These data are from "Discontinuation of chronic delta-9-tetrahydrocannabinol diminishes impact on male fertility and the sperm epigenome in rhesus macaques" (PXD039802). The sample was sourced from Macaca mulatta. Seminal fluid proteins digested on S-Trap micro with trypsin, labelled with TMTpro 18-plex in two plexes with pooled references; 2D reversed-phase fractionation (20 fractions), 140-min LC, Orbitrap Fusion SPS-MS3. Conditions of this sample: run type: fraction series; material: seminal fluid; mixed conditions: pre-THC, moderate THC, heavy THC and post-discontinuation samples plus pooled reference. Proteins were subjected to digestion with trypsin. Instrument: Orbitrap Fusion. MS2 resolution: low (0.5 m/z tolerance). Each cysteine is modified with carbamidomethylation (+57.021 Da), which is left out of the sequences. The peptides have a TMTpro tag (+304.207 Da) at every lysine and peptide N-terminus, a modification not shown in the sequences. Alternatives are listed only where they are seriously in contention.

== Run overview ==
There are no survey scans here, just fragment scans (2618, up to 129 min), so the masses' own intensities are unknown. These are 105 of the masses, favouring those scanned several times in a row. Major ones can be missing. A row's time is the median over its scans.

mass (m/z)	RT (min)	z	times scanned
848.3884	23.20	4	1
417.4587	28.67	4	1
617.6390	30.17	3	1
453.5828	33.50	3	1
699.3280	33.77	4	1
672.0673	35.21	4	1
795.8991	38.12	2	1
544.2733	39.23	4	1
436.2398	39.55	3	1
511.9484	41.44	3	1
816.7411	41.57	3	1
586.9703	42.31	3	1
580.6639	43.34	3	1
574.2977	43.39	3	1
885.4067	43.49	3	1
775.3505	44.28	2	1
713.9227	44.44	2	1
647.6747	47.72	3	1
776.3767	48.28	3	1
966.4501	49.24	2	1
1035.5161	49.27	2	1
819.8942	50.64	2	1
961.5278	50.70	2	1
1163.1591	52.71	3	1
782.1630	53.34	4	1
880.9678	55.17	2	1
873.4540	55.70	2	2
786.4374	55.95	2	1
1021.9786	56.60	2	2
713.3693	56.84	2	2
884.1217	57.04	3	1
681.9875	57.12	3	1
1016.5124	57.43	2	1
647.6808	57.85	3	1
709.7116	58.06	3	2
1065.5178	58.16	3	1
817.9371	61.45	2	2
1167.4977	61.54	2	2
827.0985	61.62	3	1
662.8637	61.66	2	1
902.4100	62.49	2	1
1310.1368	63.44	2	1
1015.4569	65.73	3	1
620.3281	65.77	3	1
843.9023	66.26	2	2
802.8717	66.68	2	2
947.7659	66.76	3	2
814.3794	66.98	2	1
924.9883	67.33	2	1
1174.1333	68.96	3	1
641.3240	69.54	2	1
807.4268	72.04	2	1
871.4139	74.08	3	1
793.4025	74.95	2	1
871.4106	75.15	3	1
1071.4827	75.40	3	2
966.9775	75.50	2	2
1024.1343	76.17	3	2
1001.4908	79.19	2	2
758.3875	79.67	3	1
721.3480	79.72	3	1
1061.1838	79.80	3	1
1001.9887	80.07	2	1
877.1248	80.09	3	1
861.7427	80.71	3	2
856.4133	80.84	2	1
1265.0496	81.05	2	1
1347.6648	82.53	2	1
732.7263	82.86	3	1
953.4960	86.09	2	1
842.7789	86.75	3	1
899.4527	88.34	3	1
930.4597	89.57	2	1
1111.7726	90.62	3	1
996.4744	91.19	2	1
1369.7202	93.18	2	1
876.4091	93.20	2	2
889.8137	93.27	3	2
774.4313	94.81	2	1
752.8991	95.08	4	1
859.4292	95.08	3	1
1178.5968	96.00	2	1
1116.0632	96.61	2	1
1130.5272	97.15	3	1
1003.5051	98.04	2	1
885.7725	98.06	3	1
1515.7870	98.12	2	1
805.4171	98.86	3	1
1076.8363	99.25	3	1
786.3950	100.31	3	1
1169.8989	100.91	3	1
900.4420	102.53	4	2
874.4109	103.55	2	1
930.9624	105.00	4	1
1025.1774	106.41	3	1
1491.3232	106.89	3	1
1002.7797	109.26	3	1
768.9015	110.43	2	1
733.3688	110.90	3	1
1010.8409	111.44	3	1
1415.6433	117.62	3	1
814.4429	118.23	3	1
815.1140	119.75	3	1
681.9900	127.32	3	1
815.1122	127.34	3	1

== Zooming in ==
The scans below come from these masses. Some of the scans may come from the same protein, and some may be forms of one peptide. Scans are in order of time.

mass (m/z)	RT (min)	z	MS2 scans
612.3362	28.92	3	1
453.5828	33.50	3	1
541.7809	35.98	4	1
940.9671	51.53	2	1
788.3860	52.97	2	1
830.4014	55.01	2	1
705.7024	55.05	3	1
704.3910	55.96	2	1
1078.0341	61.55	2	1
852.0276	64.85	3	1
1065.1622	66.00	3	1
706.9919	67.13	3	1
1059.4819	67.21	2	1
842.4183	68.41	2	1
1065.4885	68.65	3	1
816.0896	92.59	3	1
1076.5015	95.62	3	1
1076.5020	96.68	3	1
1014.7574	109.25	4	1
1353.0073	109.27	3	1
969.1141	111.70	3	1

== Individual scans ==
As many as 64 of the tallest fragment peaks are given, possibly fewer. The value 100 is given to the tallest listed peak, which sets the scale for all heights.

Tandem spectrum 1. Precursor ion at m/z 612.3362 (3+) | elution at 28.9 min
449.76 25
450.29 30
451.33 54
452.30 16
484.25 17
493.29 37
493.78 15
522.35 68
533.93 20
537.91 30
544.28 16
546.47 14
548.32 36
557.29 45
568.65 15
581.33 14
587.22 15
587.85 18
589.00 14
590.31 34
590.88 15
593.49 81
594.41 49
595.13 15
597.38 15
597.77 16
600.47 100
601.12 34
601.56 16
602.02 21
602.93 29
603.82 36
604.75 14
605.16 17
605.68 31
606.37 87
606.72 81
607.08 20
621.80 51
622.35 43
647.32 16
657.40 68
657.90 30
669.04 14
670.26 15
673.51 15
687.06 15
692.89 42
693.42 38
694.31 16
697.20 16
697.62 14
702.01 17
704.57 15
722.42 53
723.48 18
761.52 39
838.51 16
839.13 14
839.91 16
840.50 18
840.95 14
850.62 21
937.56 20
Interpreted peaks: y1 at 451.33 | y2 at 522.35 | y3 at 593.49 | y4 at 722.42 | y6 at 937.56 | y7++ at 537.91 | y10++ at 702.01 | b4 at 761.52 | b5++ at 449.76 | b6++ at 493.29 | b7++ at 557.29 | b8++ at 621.80 | b9++ at 657.40 | b10++ at 692.89 | precursor-H2O+++ at 606.37 | y1 isotope at 452.30 | y4 isotope at 723.48
Peptide matches:
1) QNVDHSQEAAK (almost certain)

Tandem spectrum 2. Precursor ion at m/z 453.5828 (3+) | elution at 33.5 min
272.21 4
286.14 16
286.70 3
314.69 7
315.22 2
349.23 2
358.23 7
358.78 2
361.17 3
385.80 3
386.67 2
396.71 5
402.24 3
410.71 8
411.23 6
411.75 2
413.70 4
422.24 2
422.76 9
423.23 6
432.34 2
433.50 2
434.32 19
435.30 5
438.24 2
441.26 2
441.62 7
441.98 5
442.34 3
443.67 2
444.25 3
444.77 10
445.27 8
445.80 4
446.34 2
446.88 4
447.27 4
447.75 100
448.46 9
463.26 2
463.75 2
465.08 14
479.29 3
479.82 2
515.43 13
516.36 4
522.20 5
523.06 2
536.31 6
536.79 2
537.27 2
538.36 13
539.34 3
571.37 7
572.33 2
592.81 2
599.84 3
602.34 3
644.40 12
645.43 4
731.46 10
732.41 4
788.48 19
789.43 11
Interpreted peaks: y3 at 402.24 | y4 at 515.43 | y5 at 644.40 | y6 at 731.46 | y7 at 788.48 | y8++ at 463.26 | b1 at 434.32 | b2 at 571.37 | b2++ at 286.14 | b5++ at 422.76 | b6++ at 479.29 | b7++ at 536.31 | precursor-H2O+++ at 447.75 | b1 isotope at 435.30 | y4 isotope at 516.36 | b2 isotope at 572.33 | y5 isotope at 645.43 | y6 isotope at 732.41 | y7 isotope at 789.43
Peptide matches:
1) EHGSELNLR (almost certain)

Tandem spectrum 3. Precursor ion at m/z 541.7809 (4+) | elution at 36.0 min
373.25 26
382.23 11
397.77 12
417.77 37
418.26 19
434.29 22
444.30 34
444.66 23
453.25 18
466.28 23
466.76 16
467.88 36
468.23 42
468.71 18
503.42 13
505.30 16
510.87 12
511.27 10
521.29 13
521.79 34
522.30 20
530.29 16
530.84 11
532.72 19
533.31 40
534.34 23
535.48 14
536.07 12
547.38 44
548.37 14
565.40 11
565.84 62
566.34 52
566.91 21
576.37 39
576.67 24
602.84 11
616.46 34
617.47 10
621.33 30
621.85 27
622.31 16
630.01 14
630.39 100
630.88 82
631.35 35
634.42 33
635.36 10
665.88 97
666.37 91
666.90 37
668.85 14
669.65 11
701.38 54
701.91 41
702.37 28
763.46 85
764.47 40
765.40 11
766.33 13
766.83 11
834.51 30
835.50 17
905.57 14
Interpreted peaks: y5 at 503.42 | y9++ at 466.28 | y10++ at 530.29 | y11++ at 565.84 | y12++ at 630.39 | y13++ at 665.88 | y14++ at 701.38 | y14+++ at 468.23 | b1 at 434.29 | b2 at 547.38 | b3 at 634.42 | b4 at 763.46 | b5 at 834.51 | b6 at 905.57 | b2 isotope at 548.37 | b3 isotope at 635.36 | b4 isotope at 764.47 | b5 isotope at 835.50
Peptide matches:
1) ELSEAAEAQHGPHSAVAR (almost certain)

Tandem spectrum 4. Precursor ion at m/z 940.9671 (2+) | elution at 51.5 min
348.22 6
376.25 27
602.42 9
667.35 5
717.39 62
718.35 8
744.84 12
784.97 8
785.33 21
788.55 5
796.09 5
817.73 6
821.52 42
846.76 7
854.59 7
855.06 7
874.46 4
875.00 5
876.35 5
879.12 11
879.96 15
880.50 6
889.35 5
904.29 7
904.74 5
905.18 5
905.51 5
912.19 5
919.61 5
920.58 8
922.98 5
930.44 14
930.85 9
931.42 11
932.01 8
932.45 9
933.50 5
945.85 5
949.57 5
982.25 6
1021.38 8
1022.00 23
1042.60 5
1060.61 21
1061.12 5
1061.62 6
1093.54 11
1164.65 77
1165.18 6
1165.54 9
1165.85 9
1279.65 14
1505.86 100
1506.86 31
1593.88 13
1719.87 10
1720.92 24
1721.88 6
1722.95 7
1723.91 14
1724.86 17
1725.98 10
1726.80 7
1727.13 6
Interpreted peaks: y5 at 667.35 | y7 at 821.52 | y8 at 949.57 | y10 at 1093.54 | y11 at 1164.65 | y12 at 1279.65 | y14 at 1505.86 | b1 at 376.25 | b3 at 602.42 | b4 at 717.39 | b5 at 788.55 | b8 at 1060.61 | b13 at 1593.88 | b8-H2O at 1042.60 | a1 at 348.22 | b4 isotope at 718.35 | y14 isotope at 1506.86
Peptide matches:
1) APEDAGSQPGSYEIR (almost certain)

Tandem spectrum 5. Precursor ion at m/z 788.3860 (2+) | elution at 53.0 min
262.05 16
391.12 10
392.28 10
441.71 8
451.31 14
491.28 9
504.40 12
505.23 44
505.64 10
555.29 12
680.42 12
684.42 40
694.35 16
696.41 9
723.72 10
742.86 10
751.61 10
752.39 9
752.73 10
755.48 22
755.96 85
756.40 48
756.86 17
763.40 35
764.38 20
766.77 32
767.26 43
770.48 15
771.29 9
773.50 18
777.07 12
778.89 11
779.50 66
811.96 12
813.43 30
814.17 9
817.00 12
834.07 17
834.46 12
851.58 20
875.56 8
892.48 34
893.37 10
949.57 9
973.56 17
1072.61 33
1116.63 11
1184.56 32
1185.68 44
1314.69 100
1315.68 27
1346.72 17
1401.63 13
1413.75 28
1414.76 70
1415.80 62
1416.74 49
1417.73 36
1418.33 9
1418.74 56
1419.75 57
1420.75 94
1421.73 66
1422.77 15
Interpreted peaks: y3 at 391.12 | y4 at 504.40 | y6 at 763.40 | y7 at 892.48 | y9 at 1184.56 | b1 at 392.28 | b2 at 555.29 | b3 at 684.42 | b4 at 813.43 | b5 at 973.56 | b6 at 1072.61 | b7 at 1185.68 | b8 at 1314.69 | b9 at 1401.63 | y7-NH3 at 875.56 | precursor-H2O++ at 779.50 | y6 isotope at 764.38 | y7 isotope at 893.37 | b8 isotope at 1315.68
Peptide matches:
1) SYEECVIESR (almost certain)

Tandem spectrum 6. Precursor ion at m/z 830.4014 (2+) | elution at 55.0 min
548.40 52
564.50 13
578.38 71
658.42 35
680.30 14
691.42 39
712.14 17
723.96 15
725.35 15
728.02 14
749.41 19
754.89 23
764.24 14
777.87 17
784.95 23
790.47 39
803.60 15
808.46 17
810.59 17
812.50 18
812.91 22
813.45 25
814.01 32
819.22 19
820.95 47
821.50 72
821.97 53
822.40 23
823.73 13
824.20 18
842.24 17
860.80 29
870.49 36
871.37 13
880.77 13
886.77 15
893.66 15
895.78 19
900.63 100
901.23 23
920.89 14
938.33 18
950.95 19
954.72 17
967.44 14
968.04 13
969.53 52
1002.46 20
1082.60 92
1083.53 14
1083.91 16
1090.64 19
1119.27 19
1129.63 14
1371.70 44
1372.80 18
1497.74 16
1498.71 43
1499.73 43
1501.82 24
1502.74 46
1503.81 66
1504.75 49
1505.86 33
Interpreted peaks: y5 at 691.42 | y6 at 790.47 | y8 at 1082.60 | b3 at 578.38 | b5 at 870.49 | b6 at 969.53 | b7 at 1129.63 | b9 at 1371.70 | precursor-H2O++ at 821.50 | b5 isotope at 871.37 | y8 isotope at 1083.53 | b9 isotope at 1372.80
Peptide matches:
1) GTDYEVCIENR (almost certain)

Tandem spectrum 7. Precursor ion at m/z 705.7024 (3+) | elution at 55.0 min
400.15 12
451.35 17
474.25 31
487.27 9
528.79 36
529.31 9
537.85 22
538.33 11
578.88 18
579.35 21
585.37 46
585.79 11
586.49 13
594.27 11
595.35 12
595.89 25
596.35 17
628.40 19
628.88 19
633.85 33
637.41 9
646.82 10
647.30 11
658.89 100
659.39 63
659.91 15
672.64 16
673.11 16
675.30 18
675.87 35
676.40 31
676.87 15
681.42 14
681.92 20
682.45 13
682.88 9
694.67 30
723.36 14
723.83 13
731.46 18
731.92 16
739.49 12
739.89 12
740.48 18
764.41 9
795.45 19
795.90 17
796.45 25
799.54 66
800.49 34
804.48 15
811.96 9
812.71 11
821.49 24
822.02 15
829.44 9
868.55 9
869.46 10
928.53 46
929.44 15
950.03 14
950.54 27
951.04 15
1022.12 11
Interpreted peaks: y4 at 474.25 | y7 at 799.54 | y8 at 928.53 | y11++ at 628.40 | b4 at 731.46 | b9++ at 658.89 | b12++ at 821.49 | b8-H2O++ at 585.37 | y7 isotope at 800.49 | y8 isotope at 929.44
Peptide matches:
1) HTSTELTIEPEVPSDR (highly likely)

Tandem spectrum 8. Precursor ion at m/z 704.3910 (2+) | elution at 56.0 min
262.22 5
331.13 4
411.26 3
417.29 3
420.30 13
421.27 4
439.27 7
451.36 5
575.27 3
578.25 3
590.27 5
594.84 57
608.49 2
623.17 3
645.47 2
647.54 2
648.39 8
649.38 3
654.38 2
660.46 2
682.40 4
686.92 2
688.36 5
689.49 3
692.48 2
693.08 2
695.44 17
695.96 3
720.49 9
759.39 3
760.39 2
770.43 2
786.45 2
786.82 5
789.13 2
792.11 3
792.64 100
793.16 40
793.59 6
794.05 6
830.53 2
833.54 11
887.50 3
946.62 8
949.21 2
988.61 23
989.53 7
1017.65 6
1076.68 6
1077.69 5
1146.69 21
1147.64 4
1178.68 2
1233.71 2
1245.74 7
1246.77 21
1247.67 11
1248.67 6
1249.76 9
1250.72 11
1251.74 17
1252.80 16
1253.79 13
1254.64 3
Interpreted peaks: y2 at 262.22 | y6 at 688.36 | y8 at 830.53 | y9 at 887.50 | y10 at 988.61 | b1 at 420.30 | b3 at 578.25 | b4 at 649.38 | b5 at 720.49 | b6 at 833.54 | b7 at 946.62 | b8 at 1017.65 | b9 at 1146.69 | b10 at 1233.71 | precursor-H2O++ at 695.44 | b1 isotope at 421.27 | y10 isotope at 989.53 | b9 isotope at 1147.64
Peptide matches:
1) DTGAALLAESR (almost certain)

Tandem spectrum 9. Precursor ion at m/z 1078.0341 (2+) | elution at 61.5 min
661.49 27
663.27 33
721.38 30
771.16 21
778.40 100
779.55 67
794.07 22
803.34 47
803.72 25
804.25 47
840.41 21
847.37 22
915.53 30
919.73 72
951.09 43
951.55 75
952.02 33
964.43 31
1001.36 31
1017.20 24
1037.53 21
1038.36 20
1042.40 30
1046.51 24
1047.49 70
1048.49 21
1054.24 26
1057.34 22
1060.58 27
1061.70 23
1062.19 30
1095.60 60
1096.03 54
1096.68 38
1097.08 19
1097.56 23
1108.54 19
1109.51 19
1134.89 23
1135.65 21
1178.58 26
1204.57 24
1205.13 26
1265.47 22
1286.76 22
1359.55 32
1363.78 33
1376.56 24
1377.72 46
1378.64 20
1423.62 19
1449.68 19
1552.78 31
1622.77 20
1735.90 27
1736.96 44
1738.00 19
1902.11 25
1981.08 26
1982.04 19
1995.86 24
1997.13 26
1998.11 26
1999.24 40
Interpreted peaks: y7 at 663.27 | y11 at 1047.49 | y14 at 1363.78 | y16 at 1622.77 | y17 at 1735.90 | b3 at 661.49 | b7 at 1108.54 | b17 at 1981.08 | y11 isotope at 1048.49 | b17 isotope at 1982.04
Peptide matches:
1) DIQMTQSPSSLSASAGDR (highly likely)

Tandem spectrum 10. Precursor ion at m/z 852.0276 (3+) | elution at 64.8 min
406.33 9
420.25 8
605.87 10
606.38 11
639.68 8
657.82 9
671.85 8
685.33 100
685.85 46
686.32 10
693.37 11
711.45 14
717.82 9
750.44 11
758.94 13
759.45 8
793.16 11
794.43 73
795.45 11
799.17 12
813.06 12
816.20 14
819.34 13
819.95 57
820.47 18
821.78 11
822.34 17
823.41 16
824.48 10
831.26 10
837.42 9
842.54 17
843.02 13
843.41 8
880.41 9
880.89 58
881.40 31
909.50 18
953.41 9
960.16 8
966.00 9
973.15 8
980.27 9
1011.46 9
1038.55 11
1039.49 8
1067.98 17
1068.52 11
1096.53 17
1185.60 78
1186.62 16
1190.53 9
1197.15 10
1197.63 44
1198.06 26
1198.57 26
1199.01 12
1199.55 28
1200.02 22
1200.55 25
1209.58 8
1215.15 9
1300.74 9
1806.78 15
Interpreted peaks: y6 at 693.37 | y7 at 794.43 | y8 at 909.50 | y9 at 1038.55 | y10 at 1185.60 | y11 at 1300.74 | y14 at 1806.78 | y17++ at 1067.98 | b1 at 420.25 | b6 at 1068.52 | b8++ at 685.33 | b9++ at 758.94 | b11++ at 880.89 | b13++ at 1011.46 | b15++ at 1096.53 | b17++ at 1190.53 | y7 isotope at 795.45 | y9 isotope at 1039.49 | y10 isotope at 1186.62
Peptide matches:
1) DRGDCCWDFEDTCVASTR (almost certain)

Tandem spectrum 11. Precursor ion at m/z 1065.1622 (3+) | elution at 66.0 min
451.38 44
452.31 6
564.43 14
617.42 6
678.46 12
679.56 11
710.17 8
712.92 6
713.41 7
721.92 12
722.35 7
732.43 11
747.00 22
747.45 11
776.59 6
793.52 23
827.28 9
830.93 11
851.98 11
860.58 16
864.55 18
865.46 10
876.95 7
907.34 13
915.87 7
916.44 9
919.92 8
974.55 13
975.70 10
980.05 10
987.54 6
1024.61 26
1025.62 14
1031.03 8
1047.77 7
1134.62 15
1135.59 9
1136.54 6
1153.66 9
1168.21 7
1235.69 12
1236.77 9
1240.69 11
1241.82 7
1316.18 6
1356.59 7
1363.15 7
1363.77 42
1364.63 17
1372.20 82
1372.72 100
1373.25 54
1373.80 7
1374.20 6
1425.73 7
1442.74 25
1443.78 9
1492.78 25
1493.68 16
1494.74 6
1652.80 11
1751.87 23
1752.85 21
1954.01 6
Interpreted peaks: y1 at 451.38 | y2 at 564.43 | y3 at 678.46 | y4 at 793.52 | y5 at 864.55 | y6 at 1024.61 | y7 at 1153.66 | y8 at 1240.69 | y10 at 1442.74 | y10++ at 721.92 | y13++ at 915.87 | y14++ at 980.05 | b3 at 617.42 | b4 at 732.43 | b5 at 860.58 | b6 at 974.55 | b7 at 1134.62 | b8 at 1235.69 | b9 at 1363.77 | b10 at 1492.78 | b10++ at 747.00 | b11 at 1652.80 | b11++ at 827.28 | b12 at 1751.87 | b13++ at 919.92 | b14 at 1954.01 | b21++ at 1372.20 | y4-NH3 at 776.59 | y10-NH3 at 1425.73 | b21-H2O++ at 1363.15 | y1 isotope at 452.31 | y5 isotope at 865.46 | y6 isotope at 1025.62 | b8 isotope at 1236.77 | y8 isotope at 1241.82 | b9 isotope at 1364.63 | y10 isotope at 1443.78 | b10 isotope at 1493.68 | b12 isotope at 1752.85
Peptide matches:
1) LQADQNCTQECVSDSECADNLK (almost certain)

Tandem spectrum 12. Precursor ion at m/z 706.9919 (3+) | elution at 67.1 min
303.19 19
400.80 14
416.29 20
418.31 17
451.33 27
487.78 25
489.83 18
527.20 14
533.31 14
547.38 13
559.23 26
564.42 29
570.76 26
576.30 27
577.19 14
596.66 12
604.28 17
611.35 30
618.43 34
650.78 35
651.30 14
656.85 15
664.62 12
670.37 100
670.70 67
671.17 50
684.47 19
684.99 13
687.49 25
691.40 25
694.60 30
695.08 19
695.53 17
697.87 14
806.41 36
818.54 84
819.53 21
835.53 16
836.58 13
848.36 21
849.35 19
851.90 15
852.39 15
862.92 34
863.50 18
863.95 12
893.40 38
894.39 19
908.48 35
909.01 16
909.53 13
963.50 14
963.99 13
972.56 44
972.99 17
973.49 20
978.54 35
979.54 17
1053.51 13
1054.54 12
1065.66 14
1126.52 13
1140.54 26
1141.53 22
Interpreted peaks: y2 at 303.19 | y3 at 416.29 | y4 at 576.30 | y5 at 691.40 | y6 at 806.41 | y7 at 893.40 | y8 at 1053.51 | y8++ at 527.20 | y9 at 1140.54 | y9++ at 570.76 | y10++ at 650.78 | b1 at 418.31 | b2 at 547.38 | b3 at 618.43 | b5 at 818.54 | b6 at 978.54 | b7 at 1065.66 | b7++ at 533.31 | b9++ at 656.85 | b12++ at 851.90 | b13++ at 908.48 | b14++ at 972.56 | b4-H2O at 687.49 | b14-H2O++ at 963.50 | y4 isotope at 577.19 | b5 isotope at 819.53 | y7 isotope at 894.39 | b6 isotope at 979.54 | y9 isotope at 1141.53
Peptide matches:
1) LEASLCSCSDDCLQR via the M+1 peak (almost certain)

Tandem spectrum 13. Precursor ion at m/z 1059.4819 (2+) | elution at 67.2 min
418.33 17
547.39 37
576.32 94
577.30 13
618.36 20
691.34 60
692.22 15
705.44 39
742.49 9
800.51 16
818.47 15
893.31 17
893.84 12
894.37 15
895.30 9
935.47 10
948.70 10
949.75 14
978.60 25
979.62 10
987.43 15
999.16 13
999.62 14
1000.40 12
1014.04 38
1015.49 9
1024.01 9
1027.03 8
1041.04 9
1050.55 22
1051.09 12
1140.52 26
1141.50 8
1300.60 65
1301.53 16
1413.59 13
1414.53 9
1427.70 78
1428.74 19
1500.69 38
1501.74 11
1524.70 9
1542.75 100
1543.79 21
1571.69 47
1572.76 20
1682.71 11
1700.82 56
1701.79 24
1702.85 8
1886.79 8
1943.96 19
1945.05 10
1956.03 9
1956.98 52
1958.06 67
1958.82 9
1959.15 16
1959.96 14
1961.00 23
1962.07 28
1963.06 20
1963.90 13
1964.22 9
Interpreted peaks: y4 at 576.32 | y5 at 691.34 | y7 at 893.31 | y9 at 1140.52 | y10 at 1300.60 | y11 at 1413.59 | y12 at 1500.69 | y13 at 1571.69 | y14 at 1700.82 | b1 at 418.33 | b2 at 547.39 | b3 at 618.36 | b4 at 705.44 | b5 at 818.47 | b6 at 978.60 | b10 at 1427.70 | b11 at 1542.75 | b14 at 1943.96 | y14-H2O at 1682.71 | b5-H2O at 800.51 | b11-H2O at 1524.70 | precursor-H2O++ at 1050.55 | y4 isotope at 577.30 | y5 isotope at 692.22 | b6 isotope at 979.62 | y9 isotope at 1141.50 | y10 isotope at 1301.53 | y11 isotope at 1414.53 | b10 isotope at 1428.74 | y12 isotope at 1501.74 | b11 isotope at 1543.79 | y13 isotope at 1572.76 | y14 isotope at 1701.79 | b14 isotope at 1945.05
Peptide matches:
1) LEASLCSCSDDCLQR (almost certain)

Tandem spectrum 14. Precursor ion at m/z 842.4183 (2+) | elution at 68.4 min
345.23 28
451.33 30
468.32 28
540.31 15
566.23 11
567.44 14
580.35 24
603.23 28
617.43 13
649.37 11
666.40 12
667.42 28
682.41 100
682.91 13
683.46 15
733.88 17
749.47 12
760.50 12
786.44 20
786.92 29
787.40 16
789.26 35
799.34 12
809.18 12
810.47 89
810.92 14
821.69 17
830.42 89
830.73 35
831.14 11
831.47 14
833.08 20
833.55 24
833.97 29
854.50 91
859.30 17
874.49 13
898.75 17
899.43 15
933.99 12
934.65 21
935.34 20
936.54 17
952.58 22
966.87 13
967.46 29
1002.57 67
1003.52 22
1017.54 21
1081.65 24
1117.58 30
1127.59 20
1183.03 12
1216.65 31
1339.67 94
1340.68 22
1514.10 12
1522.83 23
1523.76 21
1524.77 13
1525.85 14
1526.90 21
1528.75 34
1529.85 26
Interpreted peaks: y3 at 345.23 | y7 at 830.42 | y9 at 1002.57 | y10 at 1117.58 | y11 at 1216.65 | b1 at 468.32 | b2 at 567.44 | b3 at 682.41 | b5 at 854.50 | b6 at 967.46 | b7 at 1127.59 | b9 at 1339.67 | y5-NH3 at 540.31 | precursor-H2O++ at 833.55 | y9 isotope at 1003.52 | b9 isotope at 1340.68
Peptide matches:
1) YVDGDLCPDGIR (almost certain)

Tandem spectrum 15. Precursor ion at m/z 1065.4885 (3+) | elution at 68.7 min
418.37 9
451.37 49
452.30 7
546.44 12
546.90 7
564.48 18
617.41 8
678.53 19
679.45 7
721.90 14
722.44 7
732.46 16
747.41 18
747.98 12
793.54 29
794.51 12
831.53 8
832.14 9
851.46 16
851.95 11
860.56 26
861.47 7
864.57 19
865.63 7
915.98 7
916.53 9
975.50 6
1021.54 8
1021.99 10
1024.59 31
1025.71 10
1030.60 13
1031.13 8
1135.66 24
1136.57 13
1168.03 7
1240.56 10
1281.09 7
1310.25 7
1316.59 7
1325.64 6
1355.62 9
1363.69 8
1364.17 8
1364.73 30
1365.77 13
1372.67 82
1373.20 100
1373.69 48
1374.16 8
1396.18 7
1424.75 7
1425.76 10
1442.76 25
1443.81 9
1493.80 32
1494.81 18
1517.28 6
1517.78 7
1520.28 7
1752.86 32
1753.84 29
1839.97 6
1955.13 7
Compared with scan 11, this peptide measures about 0.98 Da heavier. Shared peaks include that scan's y3, y4, y5, y6, y8, y10, y10++ and y13++.
Interpreted peaks: y1 at 451.37 | y2 at 564.48 | y3 at 678.53 | y4 at 793.54 | y5 at 864.57 | y6 at 1024.59 | y8 at 1240.56 | y9 at 1355.62 | y10 at 1442.76 | y10++ at 721.90 | y12++ at 851.46 | y13++ at 915.98 | y15++ at 1030.60 | y17++ at 1168.03 | b1 at 418.37 | b2 at 546.44 | b3 at 617.41 | b4 at 732.46 | b5 at 860.56 | b6 at 975.50 | b9 at 1364.73 | b10 at 1493.80 | b10++ at 747.41 | b12 at 1752.86 | b13 at 1839.97 | b21++ at 1372.67 | y10-H2O at 1424.75 | y10-NH3 at 1425.76 | b21-H2O++ at 1363.69 | b15++ or y15-H2O++ at 1021.54 | b7 or y7-H2O at 1135.66 | y1 isotope at 452.30 | y3 isotope at 679.45 | y4 isotope at 794.51 | b5 isotope at 861.47 | y5 isotope at 865.63 | y6 isotope at 1025.71 | b9 isotope at 1365.77 | y10 isotope at 1443.81 | b10 isotope at 1494.81 | b12 isotope at 1753.84
Peptide matches:
1) LQADQN(+0.98)CTQECVSDSECADNLK (more likely than not)
2) LQADQ(+0.98)NCTQECVSDSECADNLK (less likely)

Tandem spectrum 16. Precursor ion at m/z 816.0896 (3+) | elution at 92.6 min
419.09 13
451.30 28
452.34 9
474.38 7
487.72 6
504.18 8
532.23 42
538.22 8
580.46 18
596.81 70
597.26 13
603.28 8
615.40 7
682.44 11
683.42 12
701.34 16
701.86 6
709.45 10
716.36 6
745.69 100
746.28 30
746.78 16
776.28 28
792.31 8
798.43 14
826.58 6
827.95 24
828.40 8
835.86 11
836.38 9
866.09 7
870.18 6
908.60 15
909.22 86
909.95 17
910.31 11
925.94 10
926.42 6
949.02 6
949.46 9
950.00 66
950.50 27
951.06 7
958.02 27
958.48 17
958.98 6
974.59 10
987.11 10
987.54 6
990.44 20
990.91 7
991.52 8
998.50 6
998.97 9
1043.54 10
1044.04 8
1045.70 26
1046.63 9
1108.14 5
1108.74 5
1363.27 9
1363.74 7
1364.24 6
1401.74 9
Interpreted peaks: y4 at 474.38 | y5 at 603.28 | y10++ at 532.23 | y13 at 1401.74 | y13++ at 701.34 | b7 at 974.59 | b8 at 1045.70 | b15++ at 866.09 | b17++ at 987.11 | b18++ at 1043.54 | b19++ at 1108.14 | y8-H2O at 826.58 | b8 isotope at 1046.63
Peptide matches:
1) DAQNVAAAPELAM(+15.99)GALELEGR (highly likely)

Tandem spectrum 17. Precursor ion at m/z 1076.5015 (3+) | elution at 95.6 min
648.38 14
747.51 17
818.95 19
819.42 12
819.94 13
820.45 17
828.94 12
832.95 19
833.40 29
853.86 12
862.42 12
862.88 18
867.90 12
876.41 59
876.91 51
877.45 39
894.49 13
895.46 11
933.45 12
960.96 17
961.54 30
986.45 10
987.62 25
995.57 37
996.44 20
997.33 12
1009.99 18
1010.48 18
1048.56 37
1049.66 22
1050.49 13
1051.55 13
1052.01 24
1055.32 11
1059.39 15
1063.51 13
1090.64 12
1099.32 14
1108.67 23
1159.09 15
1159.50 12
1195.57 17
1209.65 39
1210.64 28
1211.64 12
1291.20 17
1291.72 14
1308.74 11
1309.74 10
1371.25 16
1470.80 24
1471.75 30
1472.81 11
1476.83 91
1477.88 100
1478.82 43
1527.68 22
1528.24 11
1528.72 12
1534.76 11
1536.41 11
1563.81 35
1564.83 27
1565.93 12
Interpreted peaks: y5 at 648.38 | y6 at 747.51 | y7 at 894.49 | y8 at 995.57 | y9 at 1108.67 | y10 at 1209.65 | y11 at 1308.74 | y13 at 1476.83 | y14 at 1563.81 | b5 at 820.45 | b6 at 933.45 | b7 at 1048.56 | b10 at 1470.80 | b11 at 1527.68 | b12++ at 832.95 | b13++ at 876.41 | b16++ at 1009.99 | y11-NH3 at 1291.72 | y19++ or y9-H2O at 1090.64 | b8 or y21-H2O++ at 1195.57 | y8 isotope at 996.44 | b7 isotope at 1049.66 | y10 isotope at 1210.64 | y11 isotope at 1309.74 | y13 isotope at 1477.88 | y14 isotope at 1564.83
Peptide matches:
1) EEAGELDFCDGHSPAVTITFVCPSER (almost certain)

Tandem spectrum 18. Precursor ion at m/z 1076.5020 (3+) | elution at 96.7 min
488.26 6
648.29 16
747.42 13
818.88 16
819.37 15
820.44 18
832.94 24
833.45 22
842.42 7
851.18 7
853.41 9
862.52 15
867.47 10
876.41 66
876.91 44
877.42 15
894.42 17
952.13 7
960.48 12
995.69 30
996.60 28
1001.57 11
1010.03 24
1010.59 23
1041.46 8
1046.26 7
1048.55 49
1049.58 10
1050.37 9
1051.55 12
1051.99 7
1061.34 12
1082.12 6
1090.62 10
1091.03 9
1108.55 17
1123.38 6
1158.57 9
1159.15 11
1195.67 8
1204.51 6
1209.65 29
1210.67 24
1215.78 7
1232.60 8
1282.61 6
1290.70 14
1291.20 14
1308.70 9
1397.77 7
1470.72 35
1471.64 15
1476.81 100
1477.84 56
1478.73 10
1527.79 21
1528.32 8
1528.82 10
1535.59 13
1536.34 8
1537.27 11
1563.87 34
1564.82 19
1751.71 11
Same precursor as scan 17. Shared peaks include scan 17's y6, y7, y8, y9, y10, y11, y13 and y14.
Interpreted peaks: y4 at 488.26 | y5 at 648.29 | y6 at 747.42 | y7 at 894.42 | y8 at 995.69 | y9 at 1108.55 | y10 at 1209.65 | y11 at 1308.70 | y13 at 1476.81 | y14 at 1563.87 | y15++ at 851.18 | y21++ at 1204.51 | y25++ at 1397.77 | b5 at 820.44 | b7 at 1048.55 | b8 at 1195.67 | b10 at 1470.72 | b12++ at 832.94 | b13 at 1751.71 | b13++ at 876.41 | b15++ at 960.48 | b16++ at 1010.03 | b13-H2O++ at 867.47 | b17-H2O++ at 1051.55 | b19-H2O++ at 1158.57 | y19++ or y9-H2O at 1090.62 | b21++ or y11-H2O at 1290.70 | b7 isotope at 1049.58 | y10 isotope at 1210.67 | b10 isotope at 1471.64 | y13 isotope at 1477.84 | y14 isotope at 1564.82
Peptide matches:
1) EEAGELDFCDGHSPAVTITFVCPSER (almost certain)

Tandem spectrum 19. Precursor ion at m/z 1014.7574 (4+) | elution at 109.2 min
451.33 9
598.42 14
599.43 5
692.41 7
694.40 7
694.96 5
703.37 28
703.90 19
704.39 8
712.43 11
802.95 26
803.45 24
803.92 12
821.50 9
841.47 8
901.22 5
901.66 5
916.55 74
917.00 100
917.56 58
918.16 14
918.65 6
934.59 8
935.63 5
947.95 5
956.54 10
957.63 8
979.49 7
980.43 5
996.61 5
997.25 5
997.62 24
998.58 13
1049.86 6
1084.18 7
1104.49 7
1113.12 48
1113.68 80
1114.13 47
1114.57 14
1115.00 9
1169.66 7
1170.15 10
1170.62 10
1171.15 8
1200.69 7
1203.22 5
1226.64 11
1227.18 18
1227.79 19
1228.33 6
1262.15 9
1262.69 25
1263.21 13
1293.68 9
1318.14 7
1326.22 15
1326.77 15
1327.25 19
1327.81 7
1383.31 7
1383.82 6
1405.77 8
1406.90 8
Interpreted peaks: y1 at 451.33 | y2 at 598.42 | y3 at 712.43 | y4 at 841.47 | y5 at 956.54 | y16++ at 1113.12 | y17++ at 1169.66 | y18++ at 1226.64 | y19++ at 1262.15 | y20++ at 1326.22 | b5 at 692.41 | b6 at 821.50 | b7 at 934.59 | b11 at 1405.77 | b11++ at 703.37 | b13++ at 802.95 | b15++ at 916.55 | b20++ at 1200.69 | y3-H2O at 694.40 | b6-H2O at 803.45 | y2 isotope at 599.43 | b7 isotope at 935.63 | b11 isotope at 1406.90
Peptide matches:
1) SAGTAELDDQIQANLPDEQVLSEEEIDENFK (almost certain)

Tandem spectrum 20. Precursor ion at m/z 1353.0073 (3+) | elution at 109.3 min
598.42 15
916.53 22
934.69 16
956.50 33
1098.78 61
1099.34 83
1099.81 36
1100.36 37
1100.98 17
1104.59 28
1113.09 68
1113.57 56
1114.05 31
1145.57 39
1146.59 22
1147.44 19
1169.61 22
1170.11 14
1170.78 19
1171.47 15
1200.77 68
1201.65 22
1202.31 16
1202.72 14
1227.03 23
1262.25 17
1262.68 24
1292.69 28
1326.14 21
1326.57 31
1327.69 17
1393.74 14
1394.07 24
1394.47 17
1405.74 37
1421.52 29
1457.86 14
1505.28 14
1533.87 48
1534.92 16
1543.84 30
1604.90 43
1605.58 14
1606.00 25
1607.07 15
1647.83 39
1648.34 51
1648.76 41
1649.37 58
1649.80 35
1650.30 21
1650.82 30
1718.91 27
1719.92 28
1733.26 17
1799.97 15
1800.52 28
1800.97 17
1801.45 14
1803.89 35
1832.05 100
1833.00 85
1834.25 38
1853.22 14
Interpreted peaks: y2 at 598.42 | y5 at 956.50 | y10 at 1543.84 | y16++ at 1113.09 | y17++ at 1169.61 | y18++ at 1227.03 | y19++ at 1262.25 | y20++ at 1326.57 | b7 at 934.69 | b10 at 1292.69 | b11 at 1405.74 | b12 at 1533.87 | b13 at 1604.90 | b14 at 1718.91 | b15 at 1832.05 | b20++ at 1200.77 | b15++ or b7-H2O at 916.53 | b12 isotope at 1534.92 | b14 isotope at 1719.92
Peptide matches:
1) SAGTAELDDQIQANLPDEQVLSEEEIDENFK via the M+1 peak (more likely than not)

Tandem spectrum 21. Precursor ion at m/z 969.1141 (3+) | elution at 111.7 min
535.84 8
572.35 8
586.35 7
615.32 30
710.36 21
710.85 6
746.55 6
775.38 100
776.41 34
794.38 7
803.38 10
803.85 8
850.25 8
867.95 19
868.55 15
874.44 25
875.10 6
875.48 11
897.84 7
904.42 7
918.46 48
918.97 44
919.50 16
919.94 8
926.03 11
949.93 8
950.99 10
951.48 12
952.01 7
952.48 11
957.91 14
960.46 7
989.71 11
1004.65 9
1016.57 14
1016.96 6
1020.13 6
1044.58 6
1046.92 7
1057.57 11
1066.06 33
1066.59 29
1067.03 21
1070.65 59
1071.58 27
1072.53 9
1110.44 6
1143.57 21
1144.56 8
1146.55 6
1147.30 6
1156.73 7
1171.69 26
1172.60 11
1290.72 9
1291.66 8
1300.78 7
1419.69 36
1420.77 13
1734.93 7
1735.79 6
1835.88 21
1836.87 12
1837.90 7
Interpreted peaks: y5 at 615.32 | y6 at 775.38 | y7 at 874.44 | y9 at 1070.65 | y9++ at 535.84 | y10 at 1171.69 | y10++ at 586.35 | y11 at 1300.78 | b6 at 1044.58 | b7 at 1143.57 | b7++ at 572.35 | b8 at 1290.72 | b9 at 1419.69 | b9++ at 710.36 | b10++ at 803.38 | b11 at 1734.93 | b11++ at 867.95 | b12 at 1835.88 | b12++ at 918.46 | b14++ at 1016.57 | b15++ at 1066.06 | b10-H2O++ at 794.38 | b13-H2O++ at 957.91 | y6 isotope at 776.41 | y9 isotope at 1071.58 | b7 isotope at 1144.56 | y10 isotope at 1172.60 | b8 isotope at 1291.66 | b9 isotope at 1420.77 | b11 isotope at 1735.79 | b12 isotope at 1836.87
Peptide matches:
1) TSECDFVFEWETPVVCPDEVR (almost certain)

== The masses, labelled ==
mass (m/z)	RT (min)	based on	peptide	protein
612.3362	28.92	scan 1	QNVDHSQEAAK	QSOX1
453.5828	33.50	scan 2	EHGSELNLR	GPI
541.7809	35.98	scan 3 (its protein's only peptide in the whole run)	ELSEAAEAQHGPHSAVAR	STX11 (rests on one peptide)
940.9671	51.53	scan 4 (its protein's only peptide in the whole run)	APEDAGSQPGSYEIR	HEBP2 (rests on one peptide)
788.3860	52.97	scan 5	SYEECVIESR	IGF2R
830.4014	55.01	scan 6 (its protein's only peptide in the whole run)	GTDYEVCIENR	Leukemia inhibitory factor receptor (G7MV44) (rests on one peptide)
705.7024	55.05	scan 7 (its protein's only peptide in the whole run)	HTSTELTIEPEVPSDR	LRRC37A/B like protein 1 C-terminal domain-containing protein (A0A5F8A484) (rests on one peptide)
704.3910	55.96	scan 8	DTGAALLAESR	QSOX1
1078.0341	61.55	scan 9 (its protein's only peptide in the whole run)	DIQMTQSPSSLSASAGDR	IGKV1-43 (rests on one peptide)
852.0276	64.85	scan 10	DRGDCCWDFEDTCVASTR	ENPP3
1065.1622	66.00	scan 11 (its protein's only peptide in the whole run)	LQADQNCTQECVSDSECADNLK	WFDC2 (rests on one peptide)
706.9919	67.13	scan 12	LEASLCSCSDDCLQR via the M+1 peak	ENPP3
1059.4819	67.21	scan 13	LEASLCSCSDDCLQR	ENPP3
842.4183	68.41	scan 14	YVDGDLCPDGIR	IGF2R
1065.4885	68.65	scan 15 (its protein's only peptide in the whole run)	LQADQN(+0.98)CTQECVSDSECADNLK (site uncertain)	WFDC2 (rests on one peptide)
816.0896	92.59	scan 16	DAQNVAAAPELAM(+15.99)GALELEGR	QSOX1
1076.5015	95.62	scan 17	EEAGELDFCDGHSPAVTITFVCPSER	IGF2R
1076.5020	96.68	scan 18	EEAGELDFCDGHSPAVTITFVCPSER	IGF2R
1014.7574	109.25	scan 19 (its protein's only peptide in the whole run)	SAGTAELDDQIQANLPDEQVLSEEEIDENFK	Calpain-1 catalytic subunit (G7NCF4) (rests on one peptide)
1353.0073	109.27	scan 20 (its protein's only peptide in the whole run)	SAGTAELDDQIQANLPDEQVLSEEEIDENFK via the M+1 peak (uncertain)	Calpain-1 catalytic subunit (G7NCF4), if the peptide is right (rests on one peptide)
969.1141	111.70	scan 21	TSECDFVFEWETPVVCPDEVR	IGF2R

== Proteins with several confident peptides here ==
- Scans 1, 8 and 16: 3 peptides of Sulfhydryl oxidase (QSOX1, H9YYW9). These scans cover residues 421-431, 554-574 and 646-656 of its 747 residues.
- Scans 5, 14, 17, 18 and 21: 4 peptides of Cation-independent mannose-6-phosphate receptor (IGF2R, F6RDI1). These scans cover residues 267-292, 1455-1466, 1780-1800 and 1913-1922 of its 2491 residues.
- Scans 10, 12 and 13: 2 peptides of Ectonucleotide pyrophosphatase/phosphodiesterase family member 3 (ENPP3, F6TH66). These scans cover residues 77-94 and 108-122 of its 874 residues.